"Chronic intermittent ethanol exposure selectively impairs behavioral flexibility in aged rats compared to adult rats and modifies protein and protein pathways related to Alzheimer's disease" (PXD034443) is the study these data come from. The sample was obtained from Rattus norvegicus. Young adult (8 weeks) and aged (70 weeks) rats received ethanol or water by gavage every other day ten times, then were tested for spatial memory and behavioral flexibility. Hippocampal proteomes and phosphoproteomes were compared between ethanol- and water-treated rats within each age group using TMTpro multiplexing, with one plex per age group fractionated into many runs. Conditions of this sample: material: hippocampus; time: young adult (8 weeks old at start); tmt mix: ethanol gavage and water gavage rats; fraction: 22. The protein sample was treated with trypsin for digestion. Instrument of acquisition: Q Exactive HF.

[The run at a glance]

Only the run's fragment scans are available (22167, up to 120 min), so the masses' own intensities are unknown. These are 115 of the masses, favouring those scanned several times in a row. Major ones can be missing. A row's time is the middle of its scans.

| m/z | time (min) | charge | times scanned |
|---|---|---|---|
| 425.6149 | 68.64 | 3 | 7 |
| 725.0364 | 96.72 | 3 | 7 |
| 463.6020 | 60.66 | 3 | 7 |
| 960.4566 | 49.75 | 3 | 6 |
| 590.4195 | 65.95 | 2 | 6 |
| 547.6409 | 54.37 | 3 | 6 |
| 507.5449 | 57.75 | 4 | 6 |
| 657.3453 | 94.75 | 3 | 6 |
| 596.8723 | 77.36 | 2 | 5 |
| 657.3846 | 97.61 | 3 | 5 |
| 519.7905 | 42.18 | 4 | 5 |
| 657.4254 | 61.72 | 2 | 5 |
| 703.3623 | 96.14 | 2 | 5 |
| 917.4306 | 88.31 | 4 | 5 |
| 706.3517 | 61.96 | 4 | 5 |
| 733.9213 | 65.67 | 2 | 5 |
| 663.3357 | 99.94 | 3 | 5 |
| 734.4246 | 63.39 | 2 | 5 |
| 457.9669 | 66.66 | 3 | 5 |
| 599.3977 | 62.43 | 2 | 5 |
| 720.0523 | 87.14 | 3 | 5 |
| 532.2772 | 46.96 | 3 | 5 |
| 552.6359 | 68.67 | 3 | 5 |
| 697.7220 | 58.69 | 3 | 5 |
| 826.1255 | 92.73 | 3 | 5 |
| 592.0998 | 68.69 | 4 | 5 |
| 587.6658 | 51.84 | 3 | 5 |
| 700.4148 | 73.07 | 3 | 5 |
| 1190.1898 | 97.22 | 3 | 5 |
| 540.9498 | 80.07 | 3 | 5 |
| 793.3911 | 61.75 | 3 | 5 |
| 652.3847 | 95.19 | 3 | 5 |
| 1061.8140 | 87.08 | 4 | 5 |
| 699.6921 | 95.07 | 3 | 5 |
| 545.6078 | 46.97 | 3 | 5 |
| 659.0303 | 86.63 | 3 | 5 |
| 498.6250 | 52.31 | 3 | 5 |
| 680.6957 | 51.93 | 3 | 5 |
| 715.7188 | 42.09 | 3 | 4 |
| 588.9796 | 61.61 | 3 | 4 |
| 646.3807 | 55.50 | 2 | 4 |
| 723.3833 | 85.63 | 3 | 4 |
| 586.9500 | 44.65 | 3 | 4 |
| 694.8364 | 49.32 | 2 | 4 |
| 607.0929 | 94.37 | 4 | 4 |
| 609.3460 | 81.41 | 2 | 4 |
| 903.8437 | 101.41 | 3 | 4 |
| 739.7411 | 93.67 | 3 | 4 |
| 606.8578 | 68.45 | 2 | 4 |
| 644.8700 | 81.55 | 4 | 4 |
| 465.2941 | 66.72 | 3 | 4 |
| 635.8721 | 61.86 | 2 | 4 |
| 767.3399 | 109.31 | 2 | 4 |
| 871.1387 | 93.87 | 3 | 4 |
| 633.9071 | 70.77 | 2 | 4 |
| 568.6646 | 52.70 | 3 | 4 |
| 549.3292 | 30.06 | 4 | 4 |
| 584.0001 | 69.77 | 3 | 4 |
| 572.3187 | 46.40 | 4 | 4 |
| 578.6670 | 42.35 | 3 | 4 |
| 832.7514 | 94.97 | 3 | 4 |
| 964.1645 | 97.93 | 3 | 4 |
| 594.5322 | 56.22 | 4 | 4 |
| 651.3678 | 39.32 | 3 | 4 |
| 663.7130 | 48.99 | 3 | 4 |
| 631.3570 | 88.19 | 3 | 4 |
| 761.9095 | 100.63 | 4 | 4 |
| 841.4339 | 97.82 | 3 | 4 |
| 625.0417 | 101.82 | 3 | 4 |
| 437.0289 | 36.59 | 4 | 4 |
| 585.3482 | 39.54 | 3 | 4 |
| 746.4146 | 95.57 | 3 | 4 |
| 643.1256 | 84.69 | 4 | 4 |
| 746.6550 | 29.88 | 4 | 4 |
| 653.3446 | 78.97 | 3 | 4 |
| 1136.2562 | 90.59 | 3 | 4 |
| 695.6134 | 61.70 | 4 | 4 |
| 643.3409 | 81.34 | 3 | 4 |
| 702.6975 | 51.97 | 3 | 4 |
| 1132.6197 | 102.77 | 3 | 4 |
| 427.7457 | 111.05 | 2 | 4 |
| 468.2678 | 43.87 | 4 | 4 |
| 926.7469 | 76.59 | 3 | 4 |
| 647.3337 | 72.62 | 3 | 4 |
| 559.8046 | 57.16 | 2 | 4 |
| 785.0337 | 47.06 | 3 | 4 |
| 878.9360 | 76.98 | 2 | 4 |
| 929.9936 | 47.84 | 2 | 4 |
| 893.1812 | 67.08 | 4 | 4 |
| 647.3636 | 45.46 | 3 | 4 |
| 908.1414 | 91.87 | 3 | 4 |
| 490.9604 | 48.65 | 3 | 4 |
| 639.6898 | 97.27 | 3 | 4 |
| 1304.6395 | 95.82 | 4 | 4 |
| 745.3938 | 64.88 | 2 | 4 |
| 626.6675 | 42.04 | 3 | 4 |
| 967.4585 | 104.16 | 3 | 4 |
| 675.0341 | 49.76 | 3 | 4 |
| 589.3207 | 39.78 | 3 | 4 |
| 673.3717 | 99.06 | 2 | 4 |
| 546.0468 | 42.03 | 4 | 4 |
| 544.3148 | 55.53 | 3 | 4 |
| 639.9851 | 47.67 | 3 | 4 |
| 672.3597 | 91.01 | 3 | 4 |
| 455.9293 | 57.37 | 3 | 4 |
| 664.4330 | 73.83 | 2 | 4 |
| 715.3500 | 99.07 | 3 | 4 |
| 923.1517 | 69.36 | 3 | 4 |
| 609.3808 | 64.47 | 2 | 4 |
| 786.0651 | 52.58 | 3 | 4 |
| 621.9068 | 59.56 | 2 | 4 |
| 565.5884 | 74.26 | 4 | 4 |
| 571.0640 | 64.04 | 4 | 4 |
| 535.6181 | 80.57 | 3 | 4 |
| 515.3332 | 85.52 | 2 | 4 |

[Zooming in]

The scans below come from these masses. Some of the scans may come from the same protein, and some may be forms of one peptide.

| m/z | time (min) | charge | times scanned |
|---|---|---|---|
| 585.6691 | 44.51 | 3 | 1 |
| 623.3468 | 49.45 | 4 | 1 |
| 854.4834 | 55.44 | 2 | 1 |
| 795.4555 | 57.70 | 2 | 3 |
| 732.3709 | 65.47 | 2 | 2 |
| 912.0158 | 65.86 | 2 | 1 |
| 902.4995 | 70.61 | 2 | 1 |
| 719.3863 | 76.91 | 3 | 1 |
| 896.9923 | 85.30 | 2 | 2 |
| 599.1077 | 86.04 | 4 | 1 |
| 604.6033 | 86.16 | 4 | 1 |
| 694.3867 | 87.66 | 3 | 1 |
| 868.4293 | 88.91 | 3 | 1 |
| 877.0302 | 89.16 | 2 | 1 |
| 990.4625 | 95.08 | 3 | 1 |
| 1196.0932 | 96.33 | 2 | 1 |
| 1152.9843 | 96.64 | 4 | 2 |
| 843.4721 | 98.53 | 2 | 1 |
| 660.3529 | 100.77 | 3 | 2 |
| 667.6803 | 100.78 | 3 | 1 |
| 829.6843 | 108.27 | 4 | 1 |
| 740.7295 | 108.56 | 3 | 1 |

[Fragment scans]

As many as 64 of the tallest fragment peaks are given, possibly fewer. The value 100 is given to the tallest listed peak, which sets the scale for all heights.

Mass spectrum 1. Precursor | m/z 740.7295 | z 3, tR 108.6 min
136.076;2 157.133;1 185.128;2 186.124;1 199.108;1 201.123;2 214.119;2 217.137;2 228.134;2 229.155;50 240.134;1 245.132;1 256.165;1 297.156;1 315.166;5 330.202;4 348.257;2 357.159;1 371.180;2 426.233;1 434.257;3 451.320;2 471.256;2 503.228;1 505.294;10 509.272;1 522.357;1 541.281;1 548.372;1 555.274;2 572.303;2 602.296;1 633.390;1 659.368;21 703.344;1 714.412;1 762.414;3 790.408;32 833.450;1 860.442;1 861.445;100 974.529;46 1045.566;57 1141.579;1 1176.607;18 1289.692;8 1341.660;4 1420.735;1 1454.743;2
Marked peaks: y2 = 229.155, y3 = 330.202, b1 = 434.257, b2 = 505.294, b4 = 659.368, b5 = 790.408, b6 = 861.445, b7 = 974.529, b8 = 1045.566, b9 = 1176.607, b10 = 1289.692, b11 = 1420.735, a5 = 762.414, a6 = 833.450, internal AL-CO = 157.133, internal AL = 185.128, internal NV-CO = 186.124, internal TP = 199.108, internal SL = 201.123, internal NV = 214.119, internal ML-CO = 217.137, internal LN = 228.134, internal ML = 245.132, internal ALA = 256.165, internal SLN-H2O = 297.156, internal SLN = 315.166, internal APGM = 357.159, internal PGMALA = 541.281
Top hit: [TMTpro]-EAPGMALAMLMGSLNVTPL
Confidence: 99%
Source protein: Gephyrin (Gphn, Q03555)

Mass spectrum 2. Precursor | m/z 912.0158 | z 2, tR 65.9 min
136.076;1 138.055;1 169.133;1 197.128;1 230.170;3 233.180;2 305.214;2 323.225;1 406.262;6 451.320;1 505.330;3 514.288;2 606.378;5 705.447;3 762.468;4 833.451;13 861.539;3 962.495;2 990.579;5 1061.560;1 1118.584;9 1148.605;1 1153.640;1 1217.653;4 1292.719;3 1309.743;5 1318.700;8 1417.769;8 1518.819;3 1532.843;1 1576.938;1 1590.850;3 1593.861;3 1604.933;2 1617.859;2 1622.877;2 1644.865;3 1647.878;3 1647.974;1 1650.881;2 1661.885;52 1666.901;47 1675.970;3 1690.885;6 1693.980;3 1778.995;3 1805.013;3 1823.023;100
Marked peaks: y5 = 514.288, y7 = 833.451, y8 = 962.495, y9 = 1061.560, y10 = 1118.584, y11 = 1217.653, y12 = 1318.700, y13 = 1417.769, b1 = 406.262, b2 = 505.330, b3 = 606.378, b4 = 705.447, b5 = 762.468, b6 = 861.539, b7 = 990.579, b8 = 1153.640, b9 = 1309.743, b12 = 1604.933, b13 = 1675.970, b9-NH3 = 1292.719, a12 = 1576.938, a13 = 1647.974, parent = 1823.023, imm Y = 136.076, intact tag = 305.214
Top hit: [TMTpro]-TVTVGVEYRPVVAE
Confidence: 99%
Source protein: Intercellular adhesion molecule 5 (Icam5, D4A435)

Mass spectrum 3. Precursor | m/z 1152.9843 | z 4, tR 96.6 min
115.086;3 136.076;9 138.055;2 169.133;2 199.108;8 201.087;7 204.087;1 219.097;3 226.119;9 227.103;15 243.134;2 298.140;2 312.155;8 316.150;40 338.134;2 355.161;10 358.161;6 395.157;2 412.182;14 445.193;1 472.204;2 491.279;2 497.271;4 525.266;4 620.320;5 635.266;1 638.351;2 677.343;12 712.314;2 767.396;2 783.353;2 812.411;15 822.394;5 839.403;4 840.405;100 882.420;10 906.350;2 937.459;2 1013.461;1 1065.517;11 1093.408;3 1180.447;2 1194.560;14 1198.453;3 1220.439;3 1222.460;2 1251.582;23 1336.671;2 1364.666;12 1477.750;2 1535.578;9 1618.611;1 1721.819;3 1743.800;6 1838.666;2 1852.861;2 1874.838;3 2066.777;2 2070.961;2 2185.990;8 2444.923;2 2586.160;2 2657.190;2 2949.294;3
Marked peaks: y2 = 219.097, y3 = 316.150, y4 = 445.193, b2 = 491.279, b3 = 620.320, b4 = 677.343, b5 = 840.405, b6 = 937.459, b7 = 1065.517, b8 = 1194.560, b9 = 1251.582, b10 = 1364.666, b11 = 1477.750, b13 = 1743.800, b14 = 1874.838, b16 = 2070.961, b17 = 2185.990, b21 = 2586.160, b22 = 2657.190, b24 = 2949.294, y2-H2O = 201.087, y3-H2O = 298.140, b5-H2O = 822.394, a5 = 812.411, a10 = 1336.671, internal EP-CO = 199.108, internal PQ = 226.119, internal EP = 227.103, internal LE = 243.134, internal PVD = 312.155, internal PQE = 355.161, internal PQEG = 412.182, internal PSSEA = 472.204, internal PQEGI = 525.266, internal PSSEAY = 635.266, internal PQEGIL = 638.351, imm Y = 136.076
Top hit: [TMTpro]-GEEGYPQEGILEDMPVDPSSEAYEM[Oxidation]PSEEGYQDYEPEA + a sodium ion in place of a proton (+21.982 Da) (site open)
Confidence: 80%
Other possibilities: [TMTpro]-GEEGYPQEGILEDMPVDPSSEAYEMP[Oxidation]SEEGYQDYEPEA + a sodium ion in place of a proton (+21.982 Da) (site open), probability 5%
The site of the modification is ambiguous.
Source protein: Alpha-synuclein (Snca, P37377)

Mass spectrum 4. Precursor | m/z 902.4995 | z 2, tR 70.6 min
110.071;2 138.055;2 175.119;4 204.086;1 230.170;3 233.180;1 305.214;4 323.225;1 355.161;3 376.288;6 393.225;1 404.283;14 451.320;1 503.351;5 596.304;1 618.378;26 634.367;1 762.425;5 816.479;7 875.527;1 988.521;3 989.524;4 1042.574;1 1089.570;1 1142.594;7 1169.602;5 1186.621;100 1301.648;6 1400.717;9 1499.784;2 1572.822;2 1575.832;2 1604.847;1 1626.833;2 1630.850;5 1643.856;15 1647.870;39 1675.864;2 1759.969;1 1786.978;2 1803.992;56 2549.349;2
Marked peaks: y1 = 175.119, y3 = 393.225, y5 = 634.367, y6 = 762.425, y8 = 988.521, y9 = 1089.570, y10 = 1186.621, y11 = 1301.648, y12 = 1400.717, b1 = 404.283, b2 = 503.351, b3 = 618.378, b5 = 816.479, b7 = 1042.574, y10-NH3 = 1169.602, a1 = 376.288, parent = 1803.992, internal PEQ = 355.161, internal PEQLQ = 596.304, intact tag = 305.214, y8 isotope = 989.524
Top hit: [TMTpro]-VVDPTPEQLQAFR
Confidence: 99%
Source protein: RAF proto-oncogene serine/threonine-protein kinase (Raf1, P11345)

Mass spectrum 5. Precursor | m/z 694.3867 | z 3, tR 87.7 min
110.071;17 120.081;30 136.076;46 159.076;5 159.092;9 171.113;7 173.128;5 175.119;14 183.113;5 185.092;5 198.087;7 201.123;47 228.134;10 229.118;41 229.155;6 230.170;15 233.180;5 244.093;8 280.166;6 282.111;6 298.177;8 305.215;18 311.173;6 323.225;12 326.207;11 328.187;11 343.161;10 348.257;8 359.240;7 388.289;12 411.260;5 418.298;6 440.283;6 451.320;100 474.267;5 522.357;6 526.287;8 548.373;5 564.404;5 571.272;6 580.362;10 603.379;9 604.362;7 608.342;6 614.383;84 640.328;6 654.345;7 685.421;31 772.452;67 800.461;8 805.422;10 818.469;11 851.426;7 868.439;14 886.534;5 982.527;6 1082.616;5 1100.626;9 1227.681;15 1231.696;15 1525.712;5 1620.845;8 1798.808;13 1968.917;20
Marked peaks: y1 = 451.320, y2 = 614.383, y3 = 685.421, y4 = 772.452, y8 = 1100.626, b2 = 229.118, b3 = 328.187, b5 = 571.272, b8 = 868.439, y8-H2O = 1082.616, a2 = 201.123, internal GT = 159.076, internal LG = 171.113, internal PS = 185.092, internal VQ = 228.134, internal QD = 244.093, internal PSL-H2O = 280.166, internal PSL = 298.177, internal VQD = 343.161, internal PSLL = 411.260, imm Y = 136.076, intact tag = 305.215
Top hit: DLVQDPSLLGGTISAYK[TMTpro]
Confidence: 99%
Source protein: Gephyrin (Gphn, Q03555)

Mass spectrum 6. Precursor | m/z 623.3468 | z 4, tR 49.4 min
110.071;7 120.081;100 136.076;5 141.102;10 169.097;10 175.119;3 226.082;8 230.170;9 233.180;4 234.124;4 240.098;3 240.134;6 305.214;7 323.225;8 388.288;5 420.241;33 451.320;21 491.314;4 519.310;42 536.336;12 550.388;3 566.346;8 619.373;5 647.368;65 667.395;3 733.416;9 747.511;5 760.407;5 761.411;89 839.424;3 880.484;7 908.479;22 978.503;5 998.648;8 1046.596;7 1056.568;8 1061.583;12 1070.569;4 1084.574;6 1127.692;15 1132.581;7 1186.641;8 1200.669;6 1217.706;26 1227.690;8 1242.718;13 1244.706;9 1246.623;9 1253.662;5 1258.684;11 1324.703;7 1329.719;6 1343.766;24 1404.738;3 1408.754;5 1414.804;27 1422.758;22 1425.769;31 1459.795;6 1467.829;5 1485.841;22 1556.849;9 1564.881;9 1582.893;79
Marked peaks: y1 = 451.320, y2 = 566.346, y3 = 998.648, y4 = 1127.692, y5 = 1242.718, y6 = 1343.766, y7 = 1414.804, y8 = 1485.841, y9 = 1582.893, b1 = 420.241, b2 = 519.310, b3 = 647.368, b4 = 761.411, b5 = 908.479, y8-H2O = 1467.829, y9-H2O = 1564.881, a2 = 491.314, a3 = 619.373, a4 = 733.416, a5 = 880.484, internal PA-CO = 141.102, internal PA = 169.097, internal PAA = 240.134, imm F = 120.081, intact tag = 305.214
Top hit: [TMTpro]-DVQNFPAATDEK[TMTpro]DK[TMTpro]
Confidence: 99%
Source protein: Protein diaphanous homolog 1 (Diaph1, F1M775)

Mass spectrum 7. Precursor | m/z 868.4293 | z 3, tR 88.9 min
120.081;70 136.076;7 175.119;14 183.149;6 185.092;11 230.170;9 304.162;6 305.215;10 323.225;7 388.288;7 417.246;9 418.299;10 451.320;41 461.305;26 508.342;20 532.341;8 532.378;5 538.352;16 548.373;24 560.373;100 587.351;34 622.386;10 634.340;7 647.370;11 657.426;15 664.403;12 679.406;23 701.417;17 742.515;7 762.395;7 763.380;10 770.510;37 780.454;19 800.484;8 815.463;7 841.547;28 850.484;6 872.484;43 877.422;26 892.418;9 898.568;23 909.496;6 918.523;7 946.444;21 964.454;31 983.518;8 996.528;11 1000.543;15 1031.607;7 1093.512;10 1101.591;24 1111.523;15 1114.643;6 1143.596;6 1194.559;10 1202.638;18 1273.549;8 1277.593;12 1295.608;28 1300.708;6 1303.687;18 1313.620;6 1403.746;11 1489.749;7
Marked peaks: y1 = 451.320, y2 = 508.342, y3 = 622.386, y4 = 679.406, y5 = 780.454, y6 = 909.496, y7 = 996.528, y8 = 1143.596, b1 = 418.299, b2 = 532.341, b3 = 647.370, b4 = 762.395, b5 = 877.422, b6 = 964.454, b7 = 1111.523, b9 = 1313.620, b6-H2O = 946.444, b8-H2O = 1194.559, b9-H2O = 1295.608, imm F = 120.081, intact tag = 305.215
Top hit: [TMTpro]-INDDDSFTTFFSETGNGK[TMTpro]
Confidence: 99%
Source protein: Tubulin alpha-8 chain (Tuba8, Q6AY56)
Likely co-fragmented peptide: [TMTpro]-GVVPLAGTDGETTTQGLDGLLER (3+), giving y1 = 175.119, y2 = 304.162, y3 = 417.246, b2 = 461.305, b3 = 560.373, y5 = 587.351, b4 = 657.426, b5 = 770.510, y7 = 815.463, b6 = 841.547, y8 = 872.484, b7 = 898.568, y9 = 1000.543, y10 = 1101.591, b9 = 1114.643, y11 = 1202.638, b11 = 1300.708, y12 = 1303.687, y14 = 1489.749

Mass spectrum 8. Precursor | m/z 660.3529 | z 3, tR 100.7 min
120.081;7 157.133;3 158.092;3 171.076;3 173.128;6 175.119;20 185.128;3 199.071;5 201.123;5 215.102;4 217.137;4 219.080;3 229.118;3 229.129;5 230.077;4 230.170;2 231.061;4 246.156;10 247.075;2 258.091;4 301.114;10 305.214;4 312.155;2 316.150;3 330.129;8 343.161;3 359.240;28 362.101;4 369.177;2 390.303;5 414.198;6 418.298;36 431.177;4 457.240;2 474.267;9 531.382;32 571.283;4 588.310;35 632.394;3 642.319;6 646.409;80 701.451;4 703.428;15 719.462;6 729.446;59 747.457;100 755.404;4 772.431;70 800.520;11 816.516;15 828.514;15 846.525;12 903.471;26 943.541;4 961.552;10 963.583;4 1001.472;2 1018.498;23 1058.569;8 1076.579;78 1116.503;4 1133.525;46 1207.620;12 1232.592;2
Marked peaks: y1 = 175.119, y2 = 246.156, y3 = 359.240, y4 = 474.267, y5 = 588.310, y7 = 772.431, y8 = 903.471, y9 = 1018.498, y10 = 1133.525, y11 = 1232.592, b1 = 418.298, b2 = 531.382, b3 = 646.409, b4 = 747.457, b5 = 846.525, b6 = 961.552, b7 = 1076.579, b8 = 1207.620, y1-NH3 = 158.092, y2-NH3 = 229.129, y4-NH3 = 457.240, y5-NH3 = 571.283, y6-NH3 = 642.319, y7-NH3 = 755.404, y9-NH3 = 1001.472, y10-NH3 = 1116.503, b4-H2O = 729.446, b5-H2O = 828.514, b6-H2O = 943.541, b7-H2O = 1058.569, a1 = 390.303, a4 = 719.462, internal LA-CO = 157.133, internal TV-CO = 173.128, internal LA = 185.128, internal TV = 201.123, internal VD = 215.102, internal DM-CO = 219.080, internal LD = 229.118, internal ND = 230.077, internal DD = 231.061, internal DM = 247.075, internal AND = 301.114, internal DTV = 316.150, internal VDD = 330.129, internal NDI = 343.161, internal DDM = 362.101, internal LAND = 414.198, internal DTVD = 431.177, intact tag = 305.214
Top hit: [TMTpro]-LLDTVDDMLANDIAR
Confidence: 99%
Source protein: EH domain-containing protein 1 (Ehd1, Q641Z6)

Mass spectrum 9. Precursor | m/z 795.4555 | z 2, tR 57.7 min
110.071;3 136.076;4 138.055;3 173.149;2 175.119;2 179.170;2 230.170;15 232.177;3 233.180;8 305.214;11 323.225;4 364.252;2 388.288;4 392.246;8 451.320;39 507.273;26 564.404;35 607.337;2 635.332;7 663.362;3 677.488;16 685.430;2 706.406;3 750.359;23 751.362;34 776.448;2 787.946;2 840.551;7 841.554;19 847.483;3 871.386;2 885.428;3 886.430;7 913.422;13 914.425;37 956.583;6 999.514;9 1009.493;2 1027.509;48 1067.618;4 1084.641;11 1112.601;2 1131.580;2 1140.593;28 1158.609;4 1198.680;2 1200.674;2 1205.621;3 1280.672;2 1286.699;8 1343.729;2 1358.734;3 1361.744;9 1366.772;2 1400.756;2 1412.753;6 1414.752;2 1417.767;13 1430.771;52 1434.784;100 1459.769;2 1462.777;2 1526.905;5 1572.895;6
Marked peaks: y1 = 451.320, y2 = 564.404, y3 = 677.488, y4 = 840.551, b1 = 392.246, b2 = 507.273, b3 = 635.332, b4 = 750.359, b5 = 913.422, a1 = 364.252, a3 = 607.337, a5 = 885.428, imm Y = 136.076, intact tag = 305.214
Top hit: [TMTpro]-SDQDYILK[TMTpro]
Confidence: 99%
Source protein: Proliferation-associated protein 2G4 (Pa2g4, Q6AYD3)

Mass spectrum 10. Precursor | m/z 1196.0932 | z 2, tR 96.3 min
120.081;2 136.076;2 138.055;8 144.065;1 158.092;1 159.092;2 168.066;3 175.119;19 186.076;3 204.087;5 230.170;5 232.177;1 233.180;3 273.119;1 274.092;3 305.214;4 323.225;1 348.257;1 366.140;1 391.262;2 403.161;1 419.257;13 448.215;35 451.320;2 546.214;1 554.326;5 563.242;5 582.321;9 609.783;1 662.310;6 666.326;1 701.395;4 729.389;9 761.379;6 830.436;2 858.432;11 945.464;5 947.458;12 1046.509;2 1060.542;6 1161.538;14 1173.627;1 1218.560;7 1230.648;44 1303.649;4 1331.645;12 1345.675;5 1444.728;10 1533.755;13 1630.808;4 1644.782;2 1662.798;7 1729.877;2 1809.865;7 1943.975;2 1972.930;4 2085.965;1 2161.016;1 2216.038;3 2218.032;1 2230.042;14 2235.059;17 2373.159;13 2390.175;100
Marked peaks: y1 = 175.119, y4 = 448.215, y5 = 563.242, y6 = 662.310, y7 = 761.379, y8 = 947.458, y9 = 1060.542, y10 = 1173.627, y11 = 1230.648, y12 = 1345.675, y14 = 1533.755, y15 = 1662.798, y16 = 1809.865, y17 = 1972.930, b1 = 419.257, b2 = 582.321, b3 = 729.389, b4 = 858.432, b5 = 945.464, b6 = 1046.509, b7 = 1161.538, b8 = 1218.560, b9 = 1331.645, b10 = 1444.728, b11 = 1630.808, b12 = 1729.877, b14 = 1943.975, y1-NH3 = 158.092, y2-NH3 = 273.119, y5-NH3 = 546.214, y15-H2O = 1644.782, a1 = 391.262, a2 = 554.326, a3 = 701.395, a4 = 830.436, a9 = 1303.649, imm F = 120.081, imm Y = 136.076, imm W = 159.092, intact tag = 305.214
Top hit: [TMTpro]-NYFESTDGLIWVVDSADR
Confidence: 99%
Source protein: ADP-ribosylation factor-like protein 2 (Arl2, O08697)

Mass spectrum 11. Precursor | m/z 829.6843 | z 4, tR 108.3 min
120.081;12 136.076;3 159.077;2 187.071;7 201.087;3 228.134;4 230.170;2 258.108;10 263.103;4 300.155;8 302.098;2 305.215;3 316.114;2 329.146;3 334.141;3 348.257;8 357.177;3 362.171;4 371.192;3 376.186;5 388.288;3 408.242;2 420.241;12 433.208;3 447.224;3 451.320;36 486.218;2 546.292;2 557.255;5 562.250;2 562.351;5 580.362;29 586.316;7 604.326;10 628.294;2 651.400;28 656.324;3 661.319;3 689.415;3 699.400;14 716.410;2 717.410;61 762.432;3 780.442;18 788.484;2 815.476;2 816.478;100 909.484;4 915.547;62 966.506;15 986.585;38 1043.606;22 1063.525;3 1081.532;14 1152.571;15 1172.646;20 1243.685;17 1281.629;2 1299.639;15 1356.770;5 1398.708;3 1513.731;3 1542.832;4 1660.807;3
Marked peaks: y1 = 451.320, y2 = 580.362, y3 = 651.400, y4 = 780.442, y5 = 909.484, y6 = 966.506, y7 = 1081.532, y8 = 1152.571, y9 = 1299.639, y10 = 1398.708, y11 = 1513.731, y12 = 1660.807, b1 = 420.241, b3 = 604.326, b4 = 717.410, b5 = 816.478, b6 = 915.547, b7 = 986.585, b8 = 1043.606, b9 = 1172.646, b10 = 1243.685, b11 = 1356.770, b13 = 1542.832, y2-H2O = 562.351, y4-H2O = 762.432, y7-H2O = 1063.525, y9-H2O = 1281.629, b3-H2O = 586.316, b4-H2O = 699.400, a4 = 689.415, a5 = 788.484, internal GE-CO = 159.077, internal GE = 187.071, internal EA = 201.087, internal VAG = 228.134, internal AGE = 258.108, internal FD = 263.103, internal ALD = 300.155, internal DGE = 302.098, internal GEE = 316.114, internal AGEA = 329.146, internal FAD = 334.141, internal VAGE = 357.177, internal FDV = 362.171, internal GEAL = 371.192, internal LFD = 376.186, internal DVFA = 433.208, internal DALF = 447.224, imm F = 120.081, intact tag = 305.215
Top hit: [TMTpro]-DPSLVVAGEALDALFDVFADGEEAEK[TMTpro]
Confidence: 99%
Source protein: HEAT repeat-containing protein 3 (Heatr3, D3ZV81)

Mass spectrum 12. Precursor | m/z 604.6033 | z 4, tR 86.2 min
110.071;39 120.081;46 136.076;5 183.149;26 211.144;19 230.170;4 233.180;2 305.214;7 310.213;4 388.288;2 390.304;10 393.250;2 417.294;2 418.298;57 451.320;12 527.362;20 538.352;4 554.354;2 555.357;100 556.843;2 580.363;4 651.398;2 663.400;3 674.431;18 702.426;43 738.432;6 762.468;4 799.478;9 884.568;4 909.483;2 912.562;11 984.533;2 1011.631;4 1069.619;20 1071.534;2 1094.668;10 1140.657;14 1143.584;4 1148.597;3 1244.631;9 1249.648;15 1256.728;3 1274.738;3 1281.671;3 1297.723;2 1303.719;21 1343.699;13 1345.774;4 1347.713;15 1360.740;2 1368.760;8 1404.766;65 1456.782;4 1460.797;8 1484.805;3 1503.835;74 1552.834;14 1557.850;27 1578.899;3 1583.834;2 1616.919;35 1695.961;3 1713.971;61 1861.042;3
Marked peaks: nothing assigned
Top hit: unassigned

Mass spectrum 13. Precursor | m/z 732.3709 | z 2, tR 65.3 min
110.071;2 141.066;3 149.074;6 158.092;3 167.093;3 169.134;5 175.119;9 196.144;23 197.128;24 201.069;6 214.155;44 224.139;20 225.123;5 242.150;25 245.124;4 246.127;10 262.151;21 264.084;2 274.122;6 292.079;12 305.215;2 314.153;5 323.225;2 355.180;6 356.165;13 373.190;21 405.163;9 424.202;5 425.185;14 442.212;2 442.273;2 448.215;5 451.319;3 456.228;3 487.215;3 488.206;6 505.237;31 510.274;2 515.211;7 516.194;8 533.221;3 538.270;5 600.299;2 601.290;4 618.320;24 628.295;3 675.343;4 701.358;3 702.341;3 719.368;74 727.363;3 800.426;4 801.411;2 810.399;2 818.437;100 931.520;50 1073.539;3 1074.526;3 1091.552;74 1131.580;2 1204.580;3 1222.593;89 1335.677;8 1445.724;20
Marked peaks: y1 = 175.119, y2 = 262.151, y4 = 448.215, y5 = 505.237, y6 = 618.320, y7 = 719.368, y8 = 818.437, y9 = 931.520, y10 = 1091.552, y11 = 1222.593, y12 = 1335.677, b2 = 242.150, b3 = 373.190, b4 = 533.221, b10 = 1073.539, y1-NH3 = 158.092, y2-NH3 = 245.124, y5-NH3 = 488.206, y6-NH3 = 601.290, y7-H2O = 701.358, y7-NH3 = 702.341, y8-H2O = 800.426, y8-NH3 = 801.411, y10-NH3 = 1074.526, y11-H2O = 1204.580, b2-H2O = 224.139, b2-NH3 = 225.123, b3-H2O = 355.180, b3-NH3 = 356.165, b4-H2O = 515.211, b4-NH3 = 516.194, b5-H2O = 628.295, b6-H2O = 727.363, a2 = 214.155, internal C[Carbamidomethyl]I-CO = 246.127, internal MC[Carbamidomethyl]-CO = 264.084, internal C[Carbamidomethyl]I = 274.122, internal MC[Carbamidomethyl] = 292.079, internal LMC[Carbamidomethyl] = 405.163
Top hit: QLMC[Carbamidomethyl]IVTLGGESR
Confidence: 99%
Source protein: Intercellular adhesion molecule 5 (Icam5, D4A435)

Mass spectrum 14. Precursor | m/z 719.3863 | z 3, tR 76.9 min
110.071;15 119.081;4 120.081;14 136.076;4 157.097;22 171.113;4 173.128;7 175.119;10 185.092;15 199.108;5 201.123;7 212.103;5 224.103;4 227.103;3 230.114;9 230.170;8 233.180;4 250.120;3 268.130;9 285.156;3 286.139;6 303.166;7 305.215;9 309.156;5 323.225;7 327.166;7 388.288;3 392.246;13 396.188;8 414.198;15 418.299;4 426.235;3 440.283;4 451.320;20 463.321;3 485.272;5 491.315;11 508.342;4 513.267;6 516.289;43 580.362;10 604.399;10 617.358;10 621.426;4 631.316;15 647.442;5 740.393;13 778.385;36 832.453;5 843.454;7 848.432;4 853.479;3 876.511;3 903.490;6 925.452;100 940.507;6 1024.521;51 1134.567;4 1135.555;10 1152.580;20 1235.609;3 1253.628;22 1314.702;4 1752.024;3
Marked peaks: y1 = 451.320, y2 = 580.362, y3 = 740.393, y4 = 853.479, y5 = 940.507, b2 = 201.123, a2 = 173.128, intact tag = 305.215
Top hit: SLVEASSSGVSVLSLC[Carbamidomethyl]EK[TMTpro]
Confidence: 90%
Source protein: Proliferation-associated protein 2G4 (Pa2g4, Q6AYD3)

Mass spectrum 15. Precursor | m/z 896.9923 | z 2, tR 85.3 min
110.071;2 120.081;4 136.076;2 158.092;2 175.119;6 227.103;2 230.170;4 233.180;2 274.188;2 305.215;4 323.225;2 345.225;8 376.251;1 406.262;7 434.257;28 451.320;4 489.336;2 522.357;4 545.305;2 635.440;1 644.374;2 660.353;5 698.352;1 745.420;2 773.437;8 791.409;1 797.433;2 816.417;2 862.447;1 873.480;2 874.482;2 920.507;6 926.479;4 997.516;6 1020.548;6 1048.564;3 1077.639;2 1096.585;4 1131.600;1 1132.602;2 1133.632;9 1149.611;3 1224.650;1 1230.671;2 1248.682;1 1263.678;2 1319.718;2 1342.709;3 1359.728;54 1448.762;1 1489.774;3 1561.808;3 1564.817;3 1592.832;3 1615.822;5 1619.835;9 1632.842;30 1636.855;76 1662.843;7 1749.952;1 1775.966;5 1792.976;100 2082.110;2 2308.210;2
Marked peaks: y1 = 175.119, y3 = 345.225, y5 = 545.305, y6 = 644.374, y7 = 745.420, y8 = 873.480, y9 = 1020.548, y10 = 1133.632, y12 = 1359.728, b1 = 434.257, b3 = 660.353, b4 = 773.437, b5 = 920.507, b6 = 1048.564, b7 = 1149.611, b8 = 1248.682, b9 = 1319.718, b10 = 1448.762, y1-NH3 = 158.092, y12-NH3 = 1342.709, b7-H2O = 1131.600, b8-H2O = 1230.671, a1 = 406.262, parent = 1792.976, imm F = 120.081, intact tag = 305.215, y8 isotope = 874.482
Top hit: [TMTpro]-EPELFQTVAEGLR
Confidence: 99%
Source protein: EH domain-containing protein 1 (Ehd1, Q641Z6)

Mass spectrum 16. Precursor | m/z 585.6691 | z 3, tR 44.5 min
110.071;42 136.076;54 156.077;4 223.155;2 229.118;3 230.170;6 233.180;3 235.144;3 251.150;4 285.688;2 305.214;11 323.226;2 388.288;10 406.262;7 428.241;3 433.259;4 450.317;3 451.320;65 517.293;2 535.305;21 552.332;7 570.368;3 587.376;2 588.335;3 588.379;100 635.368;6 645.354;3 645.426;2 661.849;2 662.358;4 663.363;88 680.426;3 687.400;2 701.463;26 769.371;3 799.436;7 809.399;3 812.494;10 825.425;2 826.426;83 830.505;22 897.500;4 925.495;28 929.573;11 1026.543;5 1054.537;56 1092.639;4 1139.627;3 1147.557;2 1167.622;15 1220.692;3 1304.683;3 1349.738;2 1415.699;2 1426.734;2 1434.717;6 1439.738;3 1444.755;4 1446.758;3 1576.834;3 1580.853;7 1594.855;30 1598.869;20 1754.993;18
Marked peaks: y1 = 451.320, y2 = 588.379, y3 = 701.463, y4 = 830.505, y5 = 929.573, y6 = 1092.639, y7 = 1220.692, y8 = 1349.738, b1 = 406.262, b2 = 535.305, b3 = 663.363, b4 = 826.426, b5 = 925.495, b6 = 1054.537, b7 = 1167.622, b8 = 1304.683, y2-H2O = 570.368, y4-H2O = 812.494, b2-H2O = 517.293, b3-H2O = 645.354, b4-NH3 = 809.399, a3 = 635.368, a5 = 897.500, a6 = 1026.543, a7 = 1139.627, parent = 1754.993, internal LH-CO = 223.155, internal VE = 229.118, internal LH = 251.150, imm H = 110.071, imm Y = 136.076, intact tag = 305.214
Top hit: [TMTpro]-TEQYVELHK[TMTpro]
Confidence: 99%
Source protein: Gephyrin (Gphn, Q03555)

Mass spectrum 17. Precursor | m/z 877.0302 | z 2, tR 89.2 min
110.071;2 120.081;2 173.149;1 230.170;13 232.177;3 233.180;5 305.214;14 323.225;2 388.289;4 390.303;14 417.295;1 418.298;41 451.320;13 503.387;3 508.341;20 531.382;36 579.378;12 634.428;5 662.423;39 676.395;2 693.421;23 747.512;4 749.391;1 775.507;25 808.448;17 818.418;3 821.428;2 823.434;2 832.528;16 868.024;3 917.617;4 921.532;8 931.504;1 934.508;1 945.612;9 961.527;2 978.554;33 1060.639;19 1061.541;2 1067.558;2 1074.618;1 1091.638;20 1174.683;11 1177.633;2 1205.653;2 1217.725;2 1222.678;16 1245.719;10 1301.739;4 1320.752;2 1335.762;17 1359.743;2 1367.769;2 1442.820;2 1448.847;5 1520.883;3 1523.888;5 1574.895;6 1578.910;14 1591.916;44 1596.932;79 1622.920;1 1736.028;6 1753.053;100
Marked peaks: y1 = 451.320, y2 = 508.341, y3 = 579.378, y4 = 693.421, y5 = 808.448, y6 = 921.532, y7 = 978.554, y8 = 1091.638, y9 = 1222.678, y10 = 1335.762, b1 = 418.298, b2 = 531.382, b3 = 662.423, b4 = 775.507, b5 = 832.528, b6 = 945.612, b7 = 1060.639, b8 = 1174.683, b9 = 1245.719, y4-NH3 = 676.395, y7-NH3 = 961.527, y8-NH3 = 1074.618, y9-NH3 = 1205.653, a1 = 390.303, a2 = 503.387, a3 = 634.428, a4 = 747.512, a6 = 917.617, a9 = 1217.725, parent-H2O++ = 868.024, parent = 1753.053, intact tag = 305.214
Top hit: [TMTpro]-LLMLGLDNAGK[TMTpro]
Confidence: 99%
Source protein: ADP-ribosylation factor-like protein 2 (Arl2, O08697)

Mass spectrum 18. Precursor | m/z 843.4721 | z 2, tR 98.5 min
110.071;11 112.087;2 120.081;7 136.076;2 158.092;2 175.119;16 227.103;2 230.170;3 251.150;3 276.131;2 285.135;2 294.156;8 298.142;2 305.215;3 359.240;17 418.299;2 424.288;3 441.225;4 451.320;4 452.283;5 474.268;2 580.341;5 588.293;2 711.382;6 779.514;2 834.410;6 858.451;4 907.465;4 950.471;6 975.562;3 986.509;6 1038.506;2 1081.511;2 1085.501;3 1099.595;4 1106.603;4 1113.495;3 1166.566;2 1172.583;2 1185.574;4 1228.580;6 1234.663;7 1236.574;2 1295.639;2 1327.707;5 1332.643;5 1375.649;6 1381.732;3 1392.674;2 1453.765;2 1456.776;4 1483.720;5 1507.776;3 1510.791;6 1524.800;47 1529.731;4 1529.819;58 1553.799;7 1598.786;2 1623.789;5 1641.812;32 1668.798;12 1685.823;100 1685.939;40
Marked peaks: y1 = 175.119, y3 = 359.240, y4 = 474.268, y8 = 975.562, y9 = 1106.603, y10 = 1234.663, b1 = 452.283, b2 = 580.341, b3 = 711.382, b4 = 858.451, b5 = 986.509, b6 = 1099.595, b8 = 1327.707, y1-NH3 = 158.092, a1 = 424.288, parent = 1685.939, imm R-NH3 = 112.087, imm F = 120.081, intact tag = 305.215
Top hit: [TMTpro]-FQMFQLIDIAR
Confidence: 99%
Source protein: RAF proto-oncogene serine/threonine-protein kinase (Raf1, P11345)

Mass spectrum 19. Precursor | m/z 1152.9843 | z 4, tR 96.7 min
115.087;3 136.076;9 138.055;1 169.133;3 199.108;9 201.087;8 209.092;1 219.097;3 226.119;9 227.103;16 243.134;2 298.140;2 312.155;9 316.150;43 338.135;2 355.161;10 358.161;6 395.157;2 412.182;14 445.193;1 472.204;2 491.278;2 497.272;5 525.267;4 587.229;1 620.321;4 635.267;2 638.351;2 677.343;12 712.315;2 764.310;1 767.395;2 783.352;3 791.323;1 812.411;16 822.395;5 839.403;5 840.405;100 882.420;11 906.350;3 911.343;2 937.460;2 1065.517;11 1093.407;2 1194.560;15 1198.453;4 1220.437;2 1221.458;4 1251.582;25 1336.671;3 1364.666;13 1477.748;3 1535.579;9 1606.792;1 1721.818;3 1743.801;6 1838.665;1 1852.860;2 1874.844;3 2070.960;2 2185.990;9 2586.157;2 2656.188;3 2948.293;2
Marked peaks: y2 = 219.097, y3 = 316.150, y4 = 445.193, y9 = 1093.407, y13 = 1535.579, b2 = 491.278, b3 = 620.321, b4 = 677.343, b5 = 840.405, b6 = 937.460, b7 = 1065.517, b8 = 1194.560, b9 = 1251.582, b10 = 1364.666, b11 = 1477.748, b12 = 1606.792, b13 = 1721.818, b14 = 1852.860, y2-H2O = 201.087, y3-H2O = 298.140, b5-H2O = 822.395, a5 = 812.411, a10 = 1336.671, internal EP-CO = 199.108, internal EP-H2O = 209.092, internal PQ = 226.119, internal EP = 227.103, internal LE = 243.134, internal PVD = 312.155, internal PQE = 355.161, internal LED = 358.161, internal PQEG = 412.182, internal PSSEA = 472.204, internal PQEGI = 525.267, internal PSSEAY = 635.267, internal PQEGIL = 638.351, imm Y = 136.076
Top hit: [TMTpro]-GEEGYPQEGILEDMPVDPSSEAYEM[Oxidation]PSEEGYQDYEPEA + a sodium ion in place of a proton (+21.982 Da) (site open)
Confidence: 30%
Source protein: Alpha-synuclein (Snca, P37377), if the peptide is right

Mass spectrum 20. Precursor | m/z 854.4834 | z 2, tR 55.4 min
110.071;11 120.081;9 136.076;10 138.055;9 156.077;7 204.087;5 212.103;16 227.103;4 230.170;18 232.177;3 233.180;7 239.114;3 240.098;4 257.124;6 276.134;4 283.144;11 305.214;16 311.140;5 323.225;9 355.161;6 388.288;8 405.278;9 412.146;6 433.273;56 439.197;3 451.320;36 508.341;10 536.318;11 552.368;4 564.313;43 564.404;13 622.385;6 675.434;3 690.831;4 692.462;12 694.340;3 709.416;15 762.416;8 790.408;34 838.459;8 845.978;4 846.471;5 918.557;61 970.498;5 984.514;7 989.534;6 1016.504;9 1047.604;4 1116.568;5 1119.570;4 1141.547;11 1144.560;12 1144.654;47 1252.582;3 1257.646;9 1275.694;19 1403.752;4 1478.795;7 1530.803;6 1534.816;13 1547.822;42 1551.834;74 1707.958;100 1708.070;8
Marked peaks: y1 = 451.320, y2 = 564.404, y3 = 692.462, y5 = 918.557, y6 = 1047.604, y7 = 1144.654, y8 = 1275.694, b1 = 433.273, b2 = 564.313, b4 = 790.408, b6 = 1016.504, b7 = 1144.560, b8 = 1257.646, y3-NH3 = 675.434, a1 = 405.278, a2 = 536.318, a4 = 762.416, a7 = 1116.568, parent-NH3++ = 845.978, parent = 1707.958, internal PE = 227.103, internal PEQ = 355.161, internal PEPEQL = 694.340, intact tag = 305.214
Top hit: [TMTpro]-QMPEPEQLK[TMTpro]
Confidence: 99%
Source protein: Protein diaphanous homolog 1 (Diaph1, F1M775)

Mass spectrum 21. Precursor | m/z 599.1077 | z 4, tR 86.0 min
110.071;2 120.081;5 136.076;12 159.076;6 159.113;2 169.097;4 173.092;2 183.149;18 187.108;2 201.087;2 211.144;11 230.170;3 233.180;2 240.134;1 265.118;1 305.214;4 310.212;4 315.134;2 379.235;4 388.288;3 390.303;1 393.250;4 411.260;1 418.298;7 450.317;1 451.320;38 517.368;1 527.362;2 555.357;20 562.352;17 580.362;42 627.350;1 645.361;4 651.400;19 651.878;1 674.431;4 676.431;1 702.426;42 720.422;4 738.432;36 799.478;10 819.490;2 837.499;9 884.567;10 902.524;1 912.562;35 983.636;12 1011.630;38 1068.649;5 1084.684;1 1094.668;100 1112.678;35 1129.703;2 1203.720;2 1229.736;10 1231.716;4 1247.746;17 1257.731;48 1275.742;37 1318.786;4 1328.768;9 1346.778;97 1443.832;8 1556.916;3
Marked peaks: y1 = 451.320, y2 = 580.362, y3 = 651.400, y4 = 738.432, y5 = 837.499, b1 = 418.298, b2 = 555.357, b3 = 702.426, b4 = 799.478, b5 = 912.562, b6 = 1011.630, b7 = 1112.678, b8 = 1275.742, b9 = 1346.778, b10 = 1443.832, b11 = 1556.916, y2-H2O = 562.352, y4-H2O = 720.422, y5-H2O = 819.490, b7-H2O = 1094.668, b8-H2O = 1257.731, b9-H2O = 1328.768, a1 = 390.303, a2 = 527.362, a3 = 674.431, a5 = 884.567, a6 = 983.636, a7 = 1084.684, a8 = 1247.746, a9 = 1318.786, internal SA = 159.076, internal VS-CO = 159.113, internal AP = 169.097, internal AE-CO = 173.092, internal PL-CO = 183.149, internal VS = 187.108, internal AE = 201.087, internal PL = 211.144, internal TY = 265.118, internal PLV = 310.212, internal PLVT = 411.260, internal PLVTYA = 645.361, imm H = 110.071, imm F = 120.081, imm Y = 136.076, intact tag = 305.214
Top hit: [TMTpro]-IHFPLVTYAPIVSAEK[TMTpro]
Confidence: 99%
Source protein: Tubulin alpha-8 chain (Tuba8, Q6AY56)

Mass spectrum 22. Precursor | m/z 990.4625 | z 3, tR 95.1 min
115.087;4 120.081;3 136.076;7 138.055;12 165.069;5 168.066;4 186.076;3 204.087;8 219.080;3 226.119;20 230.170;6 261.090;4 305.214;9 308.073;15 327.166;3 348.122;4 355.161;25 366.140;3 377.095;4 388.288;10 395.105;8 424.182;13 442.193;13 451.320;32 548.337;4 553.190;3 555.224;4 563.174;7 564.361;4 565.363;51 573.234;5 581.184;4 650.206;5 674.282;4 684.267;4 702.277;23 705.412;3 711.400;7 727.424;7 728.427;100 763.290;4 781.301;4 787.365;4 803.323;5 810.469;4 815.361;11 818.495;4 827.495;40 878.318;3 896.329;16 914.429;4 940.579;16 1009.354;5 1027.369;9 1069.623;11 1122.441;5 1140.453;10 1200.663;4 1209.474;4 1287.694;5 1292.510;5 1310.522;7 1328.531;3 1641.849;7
Marked peaks: y1 = 451.320, y2 = 565.363, y3 = 728.427, y4 = 827.495, y5 = 940.579, y6 = 1069.623, y7 = 1200.663, y8 = 1287.694, y11 = 1641.849, b2 = 308.073, b3 = 395.105, b4 = 581.184, b6 = 781.301, b7 = 896.329, b8 = 1027.369, b9 = 1140.453, b11 = 1328.531, y2-NH3 = 548.337, y3-NH3 = 711.400, y4-NH3 = 810.469, b3-H2O = 377.095, b4-H2O = 563.174, b5-H2O = 650.206, b6-H2O = 763.290, b7-H2O = 878.318, b8-H2O = 1009.354, b9-H2O = 1122.441, b10-H2O = 1209.474, b11-H2O = 1310.522, a4 = 553.190, internal SM = 219.080, internal PQ = 226.119, internal ME = 261.090, internal TPQ = 327.166, internal ESM = 348.122, internal PQE = 355.161, internal PQES = 442.193, internal PQESM = 573.234, internal PQESME = 702.277, imm Y = 136.076, intact tag = 305.214
Top hit: M[Oxidation]C[Carbamidomethyl]SWSLDMLSTPQESMELVYNK[TMTpro]
Confidence: 99%
Source protein: Cytoplasmic dynein 1 intermediate chain 1 (Dync1i1, Q63100)

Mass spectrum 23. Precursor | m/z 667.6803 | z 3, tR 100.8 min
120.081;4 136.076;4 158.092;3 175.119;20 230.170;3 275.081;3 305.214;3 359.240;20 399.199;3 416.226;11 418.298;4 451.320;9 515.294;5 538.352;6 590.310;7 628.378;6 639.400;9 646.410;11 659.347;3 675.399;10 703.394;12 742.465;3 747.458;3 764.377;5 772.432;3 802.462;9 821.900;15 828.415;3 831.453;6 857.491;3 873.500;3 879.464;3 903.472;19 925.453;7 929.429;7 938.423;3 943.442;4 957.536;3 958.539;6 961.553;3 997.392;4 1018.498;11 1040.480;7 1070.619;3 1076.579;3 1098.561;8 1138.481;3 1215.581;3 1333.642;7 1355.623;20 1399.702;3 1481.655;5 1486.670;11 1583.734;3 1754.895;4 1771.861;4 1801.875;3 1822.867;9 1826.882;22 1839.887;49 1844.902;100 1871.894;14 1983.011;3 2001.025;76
Relative to scan 8, the neutral mass is about 21.98 Da heavier. Shared peaks include that scan's b1, b3, b4, y1, y3, y7, y8 and y9. Shifted by that mass: scan 8's b7 to 1098.561.
Marked peaks: y1 = 175.119, y3 = 359.240, y6 = 659.347, y7 = 772.432, y8 = 903.472, y9 = 1018.498, y12 = 1355.623, y14 = 1583.734, b1 = 418.298, b3 = 646.410, b4 = 747.458, b7 = 1098.561, y1-NH3 = 158.092, y10-NH3 = 1138.481, parent = 2001.025, intact tag = 305.214
Top hit: [TMTpro]-LLDTVDDMLANDIAR and a sodium ion in place of a proton (+21.982 Da), position not fixed by the fragments
Confidence: 90%
Source protein: EH domain-containing protein 1 (Ehd1, Q641Z6)

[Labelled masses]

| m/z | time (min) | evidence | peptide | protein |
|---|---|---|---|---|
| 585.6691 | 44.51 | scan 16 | [TMTpro]-TEQYVELHK[TMTpro] | Gphn |
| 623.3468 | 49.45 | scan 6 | [TMTpro]-DVQNFPAATDEK[TMTpro]DK[TMTpro] | Diaph1 |
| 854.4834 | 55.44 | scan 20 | [TMTpro]-QMPEPEQLK[TMTpro] | Diaph1 |
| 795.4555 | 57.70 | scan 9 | [TMTpro]-SDQDYILK[TMTpro] | Pa2g4 |
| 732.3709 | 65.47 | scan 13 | QLMC[Carbamidomethyl]IVTLGGESR | Icam5 |
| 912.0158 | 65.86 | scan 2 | [TMTpro]-TVTVGVEYRPVVAE | Icam5 |
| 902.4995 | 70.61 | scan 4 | [TMTpro]-VVDPTPEQLQAFR | Raf1 |
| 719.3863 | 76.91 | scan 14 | SLVEASSSGVSVLSLC[Carbamidomethyl]EK[TMTpro] | Pa2g4 |
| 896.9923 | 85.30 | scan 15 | [TMTpro]-EPELFQTVAEGLR | Ehd1 |
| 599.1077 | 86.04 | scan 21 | [TMTpro]-IHFPLVTYAPIVSAEK[TMTpro] | Tuba8 |
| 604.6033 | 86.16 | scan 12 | unassigned | - |
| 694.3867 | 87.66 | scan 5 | DLVQDPSLLGGTISAYK[TMTpro] | Gphn |
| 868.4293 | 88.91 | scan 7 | [TMTpro]-INDDDSFTTFFSETGNGK[TMTpro] | Tuba8 |
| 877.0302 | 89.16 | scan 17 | [TMTpro]-LLMLGLDNAGK[TMTpro] | Arl2 |
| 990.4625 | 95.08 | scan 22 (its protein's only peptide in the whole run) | M[Oxidation]C[Carbamidomethyl]SWSLDMLSTPQESMELVYNK[TMTpro] | Dync1i1 (rests on one peptide) |
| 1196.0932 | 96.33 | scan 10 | [TMTpro]-NYFESTDGLIWVVDSADR | Arl2 |
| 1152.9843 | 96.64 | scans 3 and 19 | [TMTpro]-GEEGYPQEGILEDMPVDPSSEAYEM[Oxidation]PSEEGYQDYEPEA plus a sodium ion in place of a proton (+21.982 Da), site not determined (site uncertain) | Snca |
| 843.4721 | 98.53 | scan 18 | [TMTpro]-FQMFQLIDIAR | Raf1 |
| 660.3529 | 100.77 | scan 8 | [TMTpro]-LLDTVDDMLANDIAR | Ehd1 |
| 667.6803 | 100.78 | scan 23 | [TMTpro]-LLDTVDDMLANDIAR and a sodium ion in place of a proton (+21.982 Da), position not fixed by the fragments | Ehd1 |
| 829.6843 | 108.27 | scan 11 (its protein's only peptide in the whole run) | [TMTpro]-DPSLVVAGEALDALFDVFADGEEAEK[TMTpro] | Heatr3 (rests on one peptide) |
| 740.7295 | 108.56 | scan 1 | [TMTpro]-EAPGMALAMLMGSLNVTPL | Gphn |

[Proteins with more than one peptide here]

- Scans 1, 5 and 16: 3 peptides of Gephyrin (Gphn, Q03555). These scans cover residues 41-57, 120-138 and 748-756 of its 768 residues.
- Scans 2 and 13: 2 peptides of Intercellular adhesion molecule 5 (Icam5, D4A435). These scans cover residues 299-311 and 736-749 of its 917 residues.
- Scans 4 and 18: 2 peptides of RAF proto-oncogene serine/threonine-protein kinase (Raf1, P11345). These scans cover residues 379-391 and 440-450 of its 648 residues.
- Scans 6 and 20: 2 peptides of Protein diaphanous homolog 1 (Diaph1, F1M775). These scans cover residues 890-898 and 1065-1078 of its 1265 residues.
- Scans 7 and 21: 2 peptides of Tubulin alpha-8 chain (Tuba8, Q6AY56). These scans cover residues 43-60 and 265-280 of its 449 residues.
- Scans 8, 15 and 23: 2 peptides of EH domain-containing protein 1 (Ehd1, Q641Z6). These scans cover residues 14-26 and 378-392 of its 534 residues.
- Scans 9 and 14: 2 peptides of Proliferation-associated protein 2G4 (Pa2g4, Q6AYD3). These scans cover residues 34-51 and 94-101 of its 394 residues.
- Scans 10 and 17: 2 peptides of ADP-ribosylation factor-like protein 2 (Arl2, O08697). These scans cover residues 19-29 and 79-96 of its 184 residues.